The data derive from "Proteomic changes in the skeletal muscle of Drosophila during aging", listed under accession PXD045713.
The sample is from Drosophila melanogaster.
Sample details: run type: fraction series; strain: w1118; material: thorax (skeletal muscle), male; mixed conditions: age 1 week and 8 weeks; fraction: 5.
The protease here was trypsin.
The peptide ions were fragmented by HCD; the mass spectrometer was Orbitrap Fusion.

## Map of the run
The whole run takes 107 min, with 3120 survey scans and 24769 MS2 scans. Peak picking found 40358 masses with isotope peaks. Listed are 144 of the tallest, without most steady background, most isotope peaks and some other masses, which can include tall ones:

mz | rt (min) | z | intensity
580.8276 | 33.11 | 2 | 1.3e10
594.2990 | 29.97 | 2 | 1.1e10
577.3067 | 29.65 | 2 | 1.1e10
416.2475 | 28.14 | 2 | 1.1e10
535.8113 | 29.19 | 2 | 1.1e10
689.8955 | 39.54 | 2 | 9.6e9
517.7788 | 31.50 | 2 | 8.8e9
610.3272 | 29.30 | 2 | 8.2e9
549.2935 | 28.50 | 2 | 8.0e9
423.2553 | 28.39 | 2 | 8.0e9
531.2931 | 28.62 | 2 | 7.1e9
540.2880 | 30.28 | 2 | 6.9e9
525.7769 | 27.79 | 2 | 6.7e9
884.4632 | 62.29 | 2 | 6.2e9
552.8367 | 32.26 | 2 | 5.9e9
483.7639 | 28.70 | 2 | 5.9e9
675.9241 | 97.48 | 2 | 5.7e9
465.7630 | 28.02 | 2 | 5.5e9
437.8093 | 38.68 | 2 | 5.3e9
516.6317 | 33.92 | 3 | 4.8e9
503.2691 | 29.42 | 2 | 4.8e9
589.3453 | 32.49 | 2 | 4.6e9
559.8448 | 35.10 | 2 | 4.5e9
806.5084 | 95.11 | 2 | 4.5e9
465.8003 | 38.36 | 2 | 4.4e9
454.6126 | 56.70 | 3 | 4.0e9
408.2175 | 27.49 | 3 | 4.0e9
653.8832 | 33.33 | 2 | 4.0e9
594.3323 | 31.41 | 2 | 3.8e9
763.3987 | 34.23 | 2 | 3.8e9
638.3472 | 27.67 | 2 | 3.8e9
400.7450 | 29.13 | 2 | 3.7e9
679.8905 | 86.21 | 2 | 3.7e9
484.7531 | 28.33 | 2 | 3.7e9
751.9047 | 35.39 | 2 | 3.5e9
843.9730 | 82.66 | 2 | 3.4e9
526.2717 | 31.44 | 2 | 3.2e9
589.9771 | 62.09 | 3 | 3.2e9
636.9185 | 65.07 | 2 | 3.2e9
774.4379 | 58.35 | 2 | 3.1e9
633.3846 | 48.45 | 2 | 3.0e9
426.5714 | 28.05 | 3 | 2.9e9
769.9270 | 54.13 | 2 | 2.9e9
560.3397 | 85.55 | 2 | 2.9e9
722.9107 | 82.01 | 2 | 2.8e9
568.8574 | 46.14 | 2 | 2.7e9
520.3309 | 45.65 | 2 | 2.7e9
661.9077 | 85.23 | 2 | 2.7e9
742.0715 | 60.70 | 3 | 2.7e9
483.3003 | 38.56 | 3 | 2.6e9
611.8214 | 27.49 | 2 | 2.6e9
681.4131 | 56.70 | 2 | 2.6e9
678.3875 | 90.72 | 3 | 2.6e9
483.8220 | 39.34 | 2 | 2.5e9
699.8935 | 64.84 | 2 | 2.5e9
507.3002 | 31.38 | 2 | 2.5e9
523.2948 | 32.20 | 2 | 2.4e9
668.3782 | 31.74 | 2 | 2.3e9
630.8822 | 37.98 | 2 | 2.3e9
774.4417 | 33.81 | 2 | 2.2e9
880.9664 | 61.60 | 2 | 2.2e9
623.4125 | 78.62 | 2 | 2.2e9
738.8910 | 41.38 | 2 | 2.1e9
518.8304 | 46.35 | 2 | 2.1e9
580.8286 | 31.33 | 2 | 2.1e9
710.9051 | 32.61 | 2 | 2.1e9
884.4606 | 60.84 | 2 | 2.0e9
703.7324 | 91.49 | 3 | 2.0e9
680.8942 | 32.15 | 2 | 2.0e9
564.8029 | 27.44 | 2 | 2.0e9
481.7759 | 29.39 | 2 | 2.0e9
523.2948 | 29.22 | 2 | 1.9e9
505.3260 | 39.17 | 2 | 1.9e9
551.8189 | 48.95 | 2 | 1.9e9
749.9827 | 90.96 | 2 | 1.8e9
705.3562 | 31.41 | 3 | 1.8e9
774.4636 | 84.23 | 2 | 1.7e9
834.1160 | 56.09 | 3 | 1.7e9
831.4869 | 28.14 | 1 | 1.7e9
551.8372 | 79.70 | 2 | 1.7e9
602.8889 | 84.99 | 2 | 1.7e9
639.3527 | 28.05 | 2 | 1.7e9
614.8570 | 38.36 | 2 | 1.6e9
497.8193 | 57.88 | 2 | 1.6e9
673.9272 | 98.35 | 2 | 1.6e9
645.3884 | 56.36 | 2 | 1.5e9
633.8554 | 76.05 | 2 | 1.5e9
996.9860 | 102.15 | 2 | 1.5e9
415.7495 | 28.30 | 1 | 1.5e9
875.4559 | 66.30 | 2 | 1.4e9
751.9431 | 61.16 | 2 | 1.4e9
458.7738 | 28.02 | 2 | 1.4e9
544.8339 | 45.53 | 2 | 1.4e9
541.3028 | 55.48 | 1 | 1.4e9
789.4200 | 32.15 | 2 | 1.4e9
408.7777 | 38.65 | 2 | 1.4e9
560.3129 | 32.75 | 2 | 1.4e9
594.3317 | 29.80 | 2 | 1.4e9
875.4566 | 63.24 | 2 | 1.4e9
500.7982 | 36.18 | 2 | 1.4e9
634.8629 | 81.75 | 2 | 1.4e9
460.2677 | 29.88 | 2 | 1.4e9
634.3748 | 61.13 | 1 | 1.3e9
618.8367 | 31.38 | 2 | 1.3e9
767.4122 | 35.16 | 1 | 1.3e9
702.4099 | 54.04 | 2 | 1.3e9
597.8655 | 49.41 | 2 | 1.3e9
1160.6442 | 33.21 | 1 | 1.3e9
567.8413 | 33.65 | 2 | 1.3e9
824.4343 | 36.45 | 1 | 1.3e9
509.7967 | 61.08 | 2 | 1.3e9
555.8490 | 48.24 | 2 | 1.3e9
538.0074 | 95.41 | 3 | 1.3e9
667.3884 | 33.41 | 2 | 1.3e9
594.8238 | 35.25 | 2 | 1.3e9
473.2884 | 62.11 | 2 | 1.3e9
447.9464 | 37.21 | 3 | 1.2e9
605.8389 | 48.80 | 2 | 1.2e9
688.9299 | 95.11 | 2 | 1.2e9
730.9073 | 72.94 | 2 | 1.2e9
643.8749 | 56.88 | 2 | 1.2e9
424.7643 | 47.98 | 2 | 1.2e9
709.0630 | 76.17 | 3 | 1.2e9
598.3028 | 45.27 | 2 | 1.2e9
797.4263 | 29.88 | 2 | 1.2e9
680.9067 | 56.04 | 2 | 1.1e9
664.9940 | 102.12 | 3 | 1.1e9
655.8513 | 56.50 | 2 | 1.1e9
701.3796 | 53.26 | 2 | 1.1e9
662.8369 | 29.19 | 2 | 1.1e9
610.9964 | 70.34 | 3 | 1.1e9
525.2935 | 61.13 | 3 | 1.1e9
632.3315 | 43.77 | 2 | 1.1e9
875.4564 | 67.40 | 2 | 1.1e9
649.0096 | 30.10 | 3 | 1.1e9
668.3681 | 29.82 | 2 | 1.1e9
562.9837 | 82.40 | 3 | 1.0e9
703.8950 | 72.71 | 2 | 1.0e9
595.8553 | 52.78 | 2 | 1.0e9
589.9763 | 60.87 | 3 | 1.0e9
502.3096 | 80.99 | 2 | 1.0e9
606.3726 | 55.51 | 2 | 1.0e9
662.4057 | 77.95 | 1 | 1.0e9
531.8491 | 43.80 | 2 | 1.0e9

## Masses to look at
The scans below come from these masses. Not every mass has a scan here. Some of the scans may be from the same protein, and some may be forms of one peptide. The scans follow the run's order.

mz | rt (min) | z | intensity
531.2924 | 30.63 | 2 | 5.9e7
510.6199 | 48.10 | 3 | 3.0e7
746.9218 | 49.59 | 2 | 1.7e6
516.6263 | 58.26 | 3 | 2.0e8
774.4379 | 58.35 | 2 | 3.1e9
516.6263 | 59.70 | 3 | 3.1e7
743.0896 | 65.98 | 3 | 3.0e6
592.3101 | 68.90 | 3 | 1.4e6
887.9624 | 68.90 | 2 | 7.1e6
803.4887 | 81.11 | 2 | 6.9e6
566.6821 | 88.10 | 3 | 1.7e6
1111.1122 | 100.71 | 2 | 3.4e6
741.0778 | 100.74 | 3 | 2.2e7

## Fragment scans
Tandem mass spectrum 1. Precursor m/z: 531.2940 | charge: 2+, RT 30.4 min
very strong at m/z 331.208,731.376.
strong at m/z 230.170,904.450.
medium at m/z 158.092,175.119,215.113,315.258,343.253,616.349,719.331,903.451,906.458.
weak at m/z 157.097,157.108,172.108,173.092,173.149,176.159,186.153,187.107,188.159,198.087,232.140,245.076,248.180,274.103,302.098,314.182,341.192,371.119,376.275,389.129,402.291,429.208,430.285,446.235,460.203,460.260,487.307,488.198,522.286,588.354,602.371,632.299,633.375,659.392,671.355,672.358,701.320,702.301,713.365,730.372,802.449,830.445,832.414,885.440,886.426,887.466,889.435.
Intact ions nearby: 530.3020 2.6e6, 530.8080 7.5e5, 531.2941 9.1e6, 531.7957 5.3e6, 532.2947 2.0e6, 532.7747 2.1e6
Interpreted peaks: b5 731.376; y3 331.208; cleaved tag 230.170; y1 175.119; y7 719.331; b1 343.253; a1 315.258; b4 616.349; y2-NH3 215.113; y1-NH3 158.092; y4 446.235; b6 830.445; b2 430.285; int(SGED) 389.129; b3 487.307; y3-NH3 314.182; a4 588.354; b7 887.466; y2 232.140; y6 632.299; precursor-H2O++ 522.286; b5-H2O 713.365; y4-NH3 429.208; a6 802.449; int(GED) 302.098; y1-H2O 157.108; a2 402.291; y7-H2O 701.320; int(ED) 245.076; y7-NH3 702.301; int(SGE) 274.103; int(VG) 157.097
Assignment: (tmt)-ISGEDVGR
Match confidence: 99%
Next best: n/a

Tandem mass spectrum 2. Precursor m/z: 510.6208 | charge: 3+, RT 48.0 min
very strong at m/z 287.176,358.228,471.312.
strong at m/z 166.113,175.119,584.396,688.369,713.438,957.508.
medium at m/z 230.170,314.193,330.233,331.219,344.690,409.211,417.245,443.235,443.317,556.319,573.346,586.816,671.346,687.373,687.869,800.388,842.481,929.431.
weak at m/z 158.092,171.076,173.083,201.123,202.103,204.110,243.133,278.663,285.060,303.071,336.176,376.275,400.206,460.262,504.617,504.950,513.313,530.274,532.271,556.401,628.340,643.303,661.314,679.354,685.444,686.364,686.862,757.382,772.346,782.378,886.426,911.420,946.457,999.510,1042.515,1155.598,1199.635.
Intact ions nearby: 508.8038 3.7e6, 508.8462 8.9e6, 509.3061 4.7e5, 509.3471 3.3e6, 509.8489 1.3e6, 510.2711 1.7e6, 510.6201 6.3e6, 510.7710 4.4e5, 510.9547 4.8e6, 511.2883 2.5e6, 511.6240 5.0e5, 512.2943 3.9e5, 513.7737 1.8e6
Interpreted peaks: -
Assignment: no peptide assigned

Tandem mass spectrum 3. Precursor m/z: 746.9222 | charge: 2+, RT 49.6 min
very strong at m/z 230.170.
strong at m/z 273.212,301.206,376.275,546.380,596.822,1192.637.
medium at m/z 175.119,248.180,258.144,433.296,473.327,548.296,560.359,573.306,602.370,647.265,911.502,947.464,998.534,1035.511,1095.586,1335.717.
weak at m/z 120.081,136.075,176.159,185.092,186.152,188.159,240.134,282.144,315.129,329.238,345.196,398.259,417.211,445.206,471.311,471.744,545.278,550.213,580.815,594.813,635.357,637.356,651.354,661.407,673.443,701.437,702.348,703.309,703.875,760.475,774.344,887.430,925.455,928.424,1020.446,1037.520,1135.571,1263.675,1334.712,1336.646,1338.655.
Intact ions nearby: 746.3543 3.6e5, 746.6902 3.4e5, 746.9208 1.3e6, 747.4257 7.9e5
Interpreted peaks: cleaved tag 230.170; y9++ 596.822; b1 301.206; y9 1192.637; a1 273.212; y1 376.275; y3 546.380; y2 433.296; y8 1095.586; y7 998.534; int(PPSYSD) 647.265; y8++ 548.296; y6 911.502; b7 947.464; y4 661.407; b2 398.259; Imm-Y 136.075; int(PS) 185.092; int(PSYSD) 550.213; int(PPSY) 445.206; int(PPS) 282.144
Assignment: (tmt)-APPSYSDLGK(tmt)
Match confidence: 99%
Next best: n/a

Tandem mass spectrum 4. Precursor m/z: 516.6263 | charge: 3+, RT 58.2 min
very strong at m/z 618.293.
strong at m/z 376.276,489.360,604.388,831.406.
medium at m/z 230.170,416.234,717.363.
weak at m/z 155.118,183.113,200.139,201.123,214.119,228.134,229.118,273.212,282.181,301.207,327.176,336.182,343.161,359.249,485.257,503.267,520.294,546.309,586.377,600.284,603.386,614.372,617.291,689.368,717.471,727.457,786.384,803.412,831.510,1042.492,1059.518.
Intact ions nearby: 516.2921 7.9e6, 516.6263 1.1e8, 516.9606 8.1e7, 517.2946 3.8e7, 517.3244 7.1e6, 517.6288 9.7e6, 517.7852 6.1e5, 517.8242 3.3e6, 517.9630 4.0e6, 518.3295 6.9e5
Interpreted peaks: b4 618.293; y3 604.388; y2 489.360; y1 376.276; b6 831.406; b5 717.363; cleaved tag 230.170; b2 416.234; int(NI-CO) 200.139; b3 503.267; y4 717.471; a6 803.412; y3-H2O 586.377; a5 689.368; int(ID-CO) 201.123; b1 301.207; b3-H2O 485.257; b4-H2O 600.284; int(ID) 229.118; int(VN) 214.119; b8-NH3 1042.492; int(NI) 228.134; y5 831.510; b8 1059.518; a1 273.212; int(NID) 343.161; y1-NH3 359.249
Assignment: (tmt)-ADSDVNIDLK(tmt)
Match confidence: 99%
Next best: n/a

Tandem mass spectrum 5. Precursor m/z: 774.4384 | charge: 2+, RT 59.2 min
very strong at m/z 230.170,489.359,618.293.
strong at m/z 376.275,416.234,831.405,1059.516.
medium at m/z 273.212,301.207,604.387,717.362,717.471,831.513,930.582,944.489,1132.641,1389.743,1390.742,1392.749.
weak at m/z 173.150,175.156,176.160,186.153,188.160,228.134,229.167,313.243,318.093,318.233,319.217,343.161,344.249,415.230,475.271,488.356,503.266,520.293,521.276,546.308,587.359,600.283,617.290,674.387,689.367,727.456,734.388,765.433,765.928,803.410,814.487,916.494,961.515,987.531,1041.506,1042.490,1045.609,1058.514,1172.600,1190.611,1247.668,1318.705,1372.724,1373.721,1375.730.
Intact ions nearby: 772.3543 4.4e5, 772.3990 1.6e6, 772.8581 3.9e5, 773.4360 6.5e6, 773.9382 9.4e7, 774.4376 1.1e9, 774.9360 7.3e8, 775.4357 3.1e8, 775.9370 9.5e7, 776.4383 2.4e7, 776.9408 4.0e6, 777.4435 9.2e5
The same neutral mass as scan 4, in a different charge state. Recurring here: that scan's b5, b6, b8, y1, y2, y3, y4 and y5.
Interpreted peaks: y2 489.359; b4 618.293; cleaved tag 230.170; b8 1059.516; b2 416.234; b6 831.405; y1 376.275; y3 604.387; b5 717.362; y6 930.582; y5 831.513; b1 301.207; b7 944.489; a1 273.212; y8 1132.641; y4 717.471; precursor-NH3++ 765.928; b9 1172.600; precursor-H2O++ 765.433; b3 503.266; a6 803.410; a7 916.494; y9 1247.668; a5 689.367; y7 1045.609; b8-NH3 1042.490; y5-NH3 814.487; a3 475.271; b4-H2O 600.283; int(NID) 343.161; b8-H2O 1041.506; int(DSD) 318.093; y3-NH3 587.359; int(NI) 228.134
Assignment: (tmt)-ADSDVNIDLK(tmt)
Match confidence: 99%
Next best: n/a

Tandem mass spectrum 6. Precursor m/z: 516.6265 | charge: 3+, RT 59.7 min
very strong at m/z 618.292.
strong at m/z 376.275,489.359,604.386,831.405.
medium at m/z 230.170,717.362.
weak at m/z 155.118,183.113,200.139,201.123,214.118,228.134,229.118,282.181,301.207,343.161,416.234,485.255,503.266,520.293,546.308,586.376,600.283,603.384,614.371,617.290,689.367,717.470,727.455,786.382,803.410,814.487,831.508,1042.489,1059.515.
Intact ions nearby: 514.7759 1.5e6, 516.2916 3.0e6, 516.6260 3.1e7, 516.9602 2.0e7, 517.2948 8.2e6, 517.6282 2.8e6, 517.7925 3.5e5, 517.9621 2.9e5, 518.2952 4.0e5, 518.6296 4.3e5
Same precursor as scan 4. Shared peaks include that scan's b5, b6, b8, y1, y2, y3, y4 and y5.
Interpreted peaks: b4 618.292; y3 604.386; y2 489.359; y1 376.275; b6 831.405; b5 717.362; cleaved tag 230.170; b2 416.234; y4 717.470; a6 803.410; int(NI-CO) 200.139; b3 503.266; y3-H2O 586.376; a5 689.367; b8-NH3 1042.489; int(ID-CO) 201.123; b3-H2O 485.255; b1 301.207; b4-H2O 600.283; b8 1059.515; y5 831.508; int(VN) 214.118; int(ID) 229.118; int(NI) 228.134; y5-NH3 814.487; int(NID) 343.161
Assignment: (tmt)-ADSDVNIDLK(tmt)
Match confidence: 99%
Next best: n/a

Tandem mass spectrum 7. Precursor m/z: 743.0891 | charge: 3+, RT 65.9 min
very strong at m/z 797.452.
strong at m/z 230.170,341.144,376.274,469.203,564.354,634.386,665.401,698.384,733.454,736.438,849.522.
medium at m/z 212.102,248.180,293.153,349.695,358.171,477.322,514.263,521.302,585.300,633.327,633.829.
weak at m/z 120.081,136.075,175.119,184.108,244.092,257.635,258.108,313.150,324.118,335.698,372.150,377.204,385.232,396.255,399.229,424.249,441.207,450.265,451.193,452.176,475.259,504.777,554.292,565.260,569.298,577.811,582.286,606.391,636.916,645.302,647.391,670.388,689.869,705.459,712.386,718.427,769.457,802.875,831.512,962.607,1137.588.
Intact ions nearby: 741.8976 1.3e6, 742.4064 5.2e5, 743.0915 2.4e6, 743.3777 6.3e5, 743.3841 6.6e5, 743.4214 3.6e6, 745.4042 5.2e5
Interpreted peaks: b5 797.452; y5 736.438; y4 665.401; b4 698.384; b5-CH4SO 733.454; int(PNEQ) 469.203; y3 564.354; cleaved tag 230.170; int(PNE) 341.144; y6 849.522; b4-CH4SO 634.386; y1 376.274; int(PN) 212.102; y2 477.322; b3 585.300; b3++ 293.153; b4++ 349.695; b3-CH4SO 521.302; b9++ 13C 633.829; b2 514.263; b9++ 633.327; b5++ 399.229; y7 962.607; y5-H2O 718.427; b8++ 569.298; a5 769.457; int(PNEQL) 582.286; int(NEQ) 372.150; b2++ 257.635; b1 377.204; y6-H2O 831.512; b2-CH4SO 450.265; int(NE) 244.092; b8 1137.588; b10++ 689.869; int(PN-CO) 184.108; int(EQ) 258.108; y4-H2O 647.391; b7++ 504.777; a4 670.388
Assignment: (tmt)-M(ox)HALVPNEQLLATSTK(tmt)
Match confidence: 99%
Next best: n/a

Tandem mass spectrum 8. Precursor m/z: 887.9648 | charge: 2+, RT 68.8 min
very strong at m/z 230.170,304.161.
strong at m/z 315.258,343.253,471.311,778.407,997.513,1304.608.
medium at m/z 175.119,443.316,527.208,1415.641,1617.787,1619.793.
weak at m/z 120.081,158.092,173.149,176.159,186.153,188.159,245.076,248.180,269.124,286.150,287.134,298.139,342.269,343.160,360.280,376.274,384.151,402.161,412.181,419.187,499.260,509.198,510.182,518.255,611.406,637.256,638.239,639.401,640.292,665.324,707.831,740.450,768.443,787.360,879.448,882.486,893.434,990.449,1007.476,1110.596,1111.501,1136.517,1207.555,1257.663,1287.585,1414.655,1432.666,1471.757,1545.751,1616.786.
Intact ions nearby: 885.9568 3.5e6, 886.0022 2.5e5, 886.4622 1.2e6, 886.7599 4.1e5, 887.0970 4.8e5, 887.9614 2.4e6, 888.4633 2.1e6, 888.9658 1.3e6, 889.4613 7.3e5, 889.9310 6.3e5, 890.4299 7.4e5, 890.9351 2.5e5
Interpreted peaks: y2 304.161; cleaved tag 230.170; b2 471.311; b1 343.253; y6 778.407; b7 997.513; y11 1304.608; a1 315.258; y1 175.119; int(PAEND) 527.208; a2 443.316; y12-NH3 1415.641; b5 768.443; y8 1007.476; b8 1110.596; b4 639.401; b11 1471.757; y5 665.324; y3 419.187; y2-NH3 287.134; y3-NH3 402.161; y12 1432.666; b9 1257.663; y2-H2O 286.150; int(DE) 245.076; Imm-F 120.081; y1-NH3 158.092; y10 1207.555; y12-H2O 1414.655; y9 1136.517; y7 893.434; a4 611.406; precursor-NH3++ 879.448; int(PAE) 298.139; int(PAENDI) 640.292; y4 518.255; b6 882.486; a5 740.450; y8-NH3 990.449; int(NDI) 343.160; y11-NH3 1287.585; y12-H2O++ 707.831; int(PAEN) 412.181
Assignment: (tmt)-IQPAENDIFVDER
Match confidence: 99%
Next best: n/a

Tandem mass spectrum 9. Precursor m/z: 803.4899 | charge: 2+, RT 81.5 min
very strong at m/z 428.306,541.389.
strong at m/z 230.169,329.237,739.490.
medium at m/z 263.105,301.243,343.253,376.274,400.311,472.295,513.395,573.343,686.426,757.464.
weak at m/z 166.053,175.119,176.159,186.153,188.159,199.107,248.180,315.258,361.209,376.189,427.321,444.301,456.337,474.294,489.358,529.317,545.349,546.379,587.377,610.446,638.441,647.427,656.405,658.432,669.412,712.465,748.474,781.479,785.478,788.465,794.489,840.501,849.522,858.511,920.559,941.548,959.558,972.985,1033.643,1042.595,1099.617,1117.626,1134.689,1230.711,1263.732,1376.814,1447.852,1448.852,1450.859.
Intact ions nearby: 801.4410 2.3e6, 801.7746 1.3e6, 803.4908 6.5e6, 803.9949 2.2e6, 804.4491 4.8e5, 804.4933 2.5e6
Interpreted peaks: cleaved tag 230.169; y1 376.274; b2 472.295; b1 343.253; b3 573.343; b4 686.426; b5 757.464; a1 315.258; y7 920.559; y3 546.379; y6 849.522; y4 647.427; y5 748.474; y10 1263.732; b6 858.511; y9 1134.689; precursor-H2O++ 794.489; y8 1033.643; a2 444.301; y2 489.358; b9 1117.626; a3 545.349; a4 658.432; b7-H2O 941.548; b10 1230.711; b7 959.558; b6-H2O 840.501; b9-H2O 1099.617; b8-H2O 1042.595
Assignment: (tmt)-IETLATTTGLK(tmt)
Match confidence: 99%
Next best: n/a

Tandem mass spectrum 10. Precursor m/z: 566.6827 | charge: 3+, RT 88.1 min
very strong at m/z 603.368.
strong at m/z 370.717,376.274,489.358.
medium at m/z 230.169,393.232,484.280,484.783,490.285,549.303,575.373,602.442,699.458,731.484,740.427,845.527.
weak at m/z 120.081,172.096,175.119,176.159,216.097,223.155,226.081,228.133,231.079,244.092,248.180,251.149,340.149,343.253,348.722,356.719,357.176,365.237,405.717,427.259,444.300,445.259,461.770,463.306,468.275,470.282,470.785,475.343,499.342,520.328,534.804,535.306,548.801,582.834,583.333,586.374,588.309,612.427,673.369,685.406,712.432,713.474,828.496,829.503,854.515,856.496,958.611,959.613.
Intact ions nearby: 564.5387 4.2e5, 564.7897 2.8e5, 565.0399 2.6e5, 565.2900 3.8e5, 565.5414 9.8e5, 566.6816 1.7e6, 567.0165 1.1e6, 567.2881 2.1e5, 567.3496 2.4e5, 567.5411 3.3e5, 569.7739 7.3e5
Interpreted peaks: b3 603.368; y1 376.274; y2 489.358; b4++ 370.717; cleaved tag 230.169; b1 393.232; y5 845.527; y3 602.442; a3 575.373; b4 740.427; b2 490.285; y4 731.484; b6++ 13C 484.783; b6++ 484.280; b7++ 548.801; y6 13C 959.613; int(LNE) 357.176; y6 958.611; a4 712.432; int(NE) 244.092; int(LN) 228.133; b5++ 427.259; y4-H2O 713.474; a1 365.237; int(LH) 251.149; int(LH-CO) 223.155; int(NE-H2O) 226.081; int(NE-CO) 216.097; y5-NH3 828.496
Assignment: (tmt)-YPLHLNEIIK(tmt)
Match confidence: 99%
Next best: n/a

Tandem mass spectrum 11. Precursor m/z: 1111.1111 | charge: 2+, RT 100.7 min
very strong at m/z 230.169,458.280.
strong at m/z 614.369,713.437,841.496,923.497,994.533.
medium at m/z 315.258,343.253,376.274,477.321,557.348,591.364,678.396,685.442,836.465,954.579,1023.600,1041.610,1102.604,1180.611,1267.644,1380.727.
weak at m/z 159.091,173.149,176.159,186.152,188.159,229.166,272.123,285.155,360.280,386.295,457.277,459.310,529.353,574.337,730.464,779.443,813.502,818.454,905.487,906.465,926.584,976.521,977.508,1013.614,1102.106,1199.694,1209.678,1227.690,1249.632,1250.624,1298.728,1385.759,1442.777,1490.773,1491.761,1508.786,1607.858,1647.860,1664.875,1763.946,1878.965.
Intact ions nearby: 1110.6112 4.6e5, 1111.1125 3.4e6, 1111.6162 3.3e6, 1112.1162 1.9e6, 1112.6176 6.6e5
Interpreted peaks: b2 458.280; cleaved tag 230.169; b6 841.496; b4 614.369; b5 713.437; y7 923.497; y8 994.533; y10 1267.644; b3 557.348; b7 954.579; y1 376.274; a5 685.442; y6 836.465; b8 1041.610; b1 343.253; y2 477.321; y4 678.396; y9 1180.611; a1 315.258; y3 591.364; y11 1380.727; b8-H2O 1023.600; precursor-NH3++ 1102.604; y5 779.443; b10 1298.728; a6 813.502; a3 529.353; y12 1508.786; b9-H2O 1209.678; b9 1227.690; y14 1664.875; a9 1199.694; precursor-H2O++ 1102.106; y7-H2O 905.487; y12-NH3 1491.761; a7 926.584; b11 1385.759; a8 1013.614; y15 1763.946; y10-NH3 1250.624; Imm-W 159.091; int(GVQ) 285.155; y10-H2O 1249.632; y3-NH3 574.337; y13 1607.858; y7-NH3 906.465; int(DVG) 272.123; y2-H2O 459.310; y8-H2O 976.521; y8-NH3 977.508; y16 1878.965; y6-H2O 818.454; b12 1442.777; y12-H2O 1490.773; y14-NH3 1647.860
Assignment: (tmt)-LDVGVQLSWASGTSNTK(tmt)
Match confidence: 99%
Next best: n/a

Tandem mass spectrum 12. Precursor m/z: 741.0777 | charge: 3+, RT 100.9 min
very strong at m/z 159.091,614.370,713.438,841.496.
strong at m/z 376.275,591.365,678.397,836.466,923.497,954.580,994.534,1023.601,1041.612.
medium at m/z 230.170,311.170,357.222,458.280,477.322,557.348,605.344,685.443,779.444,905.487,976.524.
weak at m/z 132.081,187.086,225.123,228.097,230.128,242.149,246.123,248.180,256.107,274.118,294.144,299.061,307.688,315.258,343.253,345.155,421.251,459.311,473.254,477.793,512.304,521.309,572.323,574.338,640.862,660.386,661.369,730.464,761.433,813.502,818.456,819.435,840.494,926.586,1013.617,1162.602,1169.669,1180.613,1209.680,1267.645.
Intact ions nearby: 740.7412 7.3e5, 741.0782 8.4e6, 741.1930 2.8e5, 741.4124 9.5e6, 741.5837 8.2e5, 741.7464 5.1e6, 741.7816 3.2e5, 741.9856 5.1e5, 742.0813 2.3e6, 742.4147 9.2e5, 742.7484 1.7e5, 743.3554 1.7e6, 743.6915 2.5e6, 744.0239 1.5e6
The same neutral mass as scan 11, at another charge and at about the same time. Shared peaks include scan 11's y3, y4, y5, y6, y7, y8, y9 and y10.
Interpreted peaks: b6 841.496; b4 614.370; b5 713.438; Imm-W 159.091; y7 923.497; b8-H2O 1023.601; b8 1041.612; y4 678.397; y6 836.466; y1 376.275; y8 994.534; b7 954.580; y3 591.365; cleaved tag 230.170; y2 477.322; b2 458.280; y5 779.444; a5 685.443; b3 557.348; y7-H2O 905.487; y8-H2O 976.524; a6 813.502; y6-H2O 818.456; int(SW) 274.118; b1 343.253; y9 1180.613; int(SW-CO) 246.123; y3-NH3 574.338; y4-NH3 661.369; y10 1267.645; y4-H2O 660.386; a8 1013.617; int(SWA) 345.155; a7 926.586; y2-H2O 459.311; y6-NH3 819.435; y9-H2O 1162.602; a1 315.258; y5-H2O 761.433; int(SW-H2O) 256.107; b9-H2O 1209.680; int(QL) 242.149
Assignment: (tmt)-LDVGVQLSWASGTSNTK(tmt)
Match confidence: 99%
Next best: n/a

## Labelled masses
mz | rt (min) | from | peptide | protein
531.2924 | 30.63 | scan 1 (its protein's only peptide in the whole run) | (tmt)-ISGEDVGR | Oadh (rests on one peptide)
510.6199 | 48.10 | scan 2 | unknown | -
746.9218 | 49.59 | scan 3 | (tmt)-APPSYSDLGK(tmt) | porin
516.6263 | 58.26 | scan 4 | (tmt)-ADSDVNIDLK(tmt) | porin
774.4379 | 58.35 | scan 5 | (tmt)-ADSDVNIDLK(tmt) | porin
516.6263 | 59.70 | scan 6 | (tmt)-ADSDVNIDLK(tmt) | porin
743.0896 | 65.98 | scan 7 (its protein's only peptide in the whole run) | (tmt)-M(ox)HALVPNEQLLATSTK(tmt) | Marf (rests on one peptide)
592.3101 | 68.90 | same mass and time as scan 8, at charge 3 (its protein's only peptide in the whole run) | (tmt)-IQPAENDIFVDER | osa (rests on one peptide)
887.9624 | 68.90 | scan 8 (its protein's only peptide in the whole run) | (tmt)-IQPAENDIFVDER | osa (rests on one peptide)
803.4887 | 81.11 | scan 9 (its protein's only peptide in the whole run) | (tmt)-IETLATTTGLK(tmt) | RE02508p (Q9I7H4) (rests on one peptide)
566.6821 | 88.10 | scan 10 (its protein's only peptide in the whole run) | (tmt)-YPLHLNEIIK(tmt) | RhoGEF3 (rests on one peptide)
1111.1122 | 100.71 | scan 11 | (tmt)-LDVGVQLSWASGTSNTK(tmt) | porin
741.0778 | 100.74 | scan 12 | (tmt)-LDVGVQLSWASGTSNTK(tmt) | porin

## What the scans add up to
- Scans 3, 4, 5, 6, 11 and 12: 3 peptides of Voltage-dependent anion-selective channel (porin, Q94920). These scans cover residues 2-11, 124-133 and 201-217 of its 282 residues.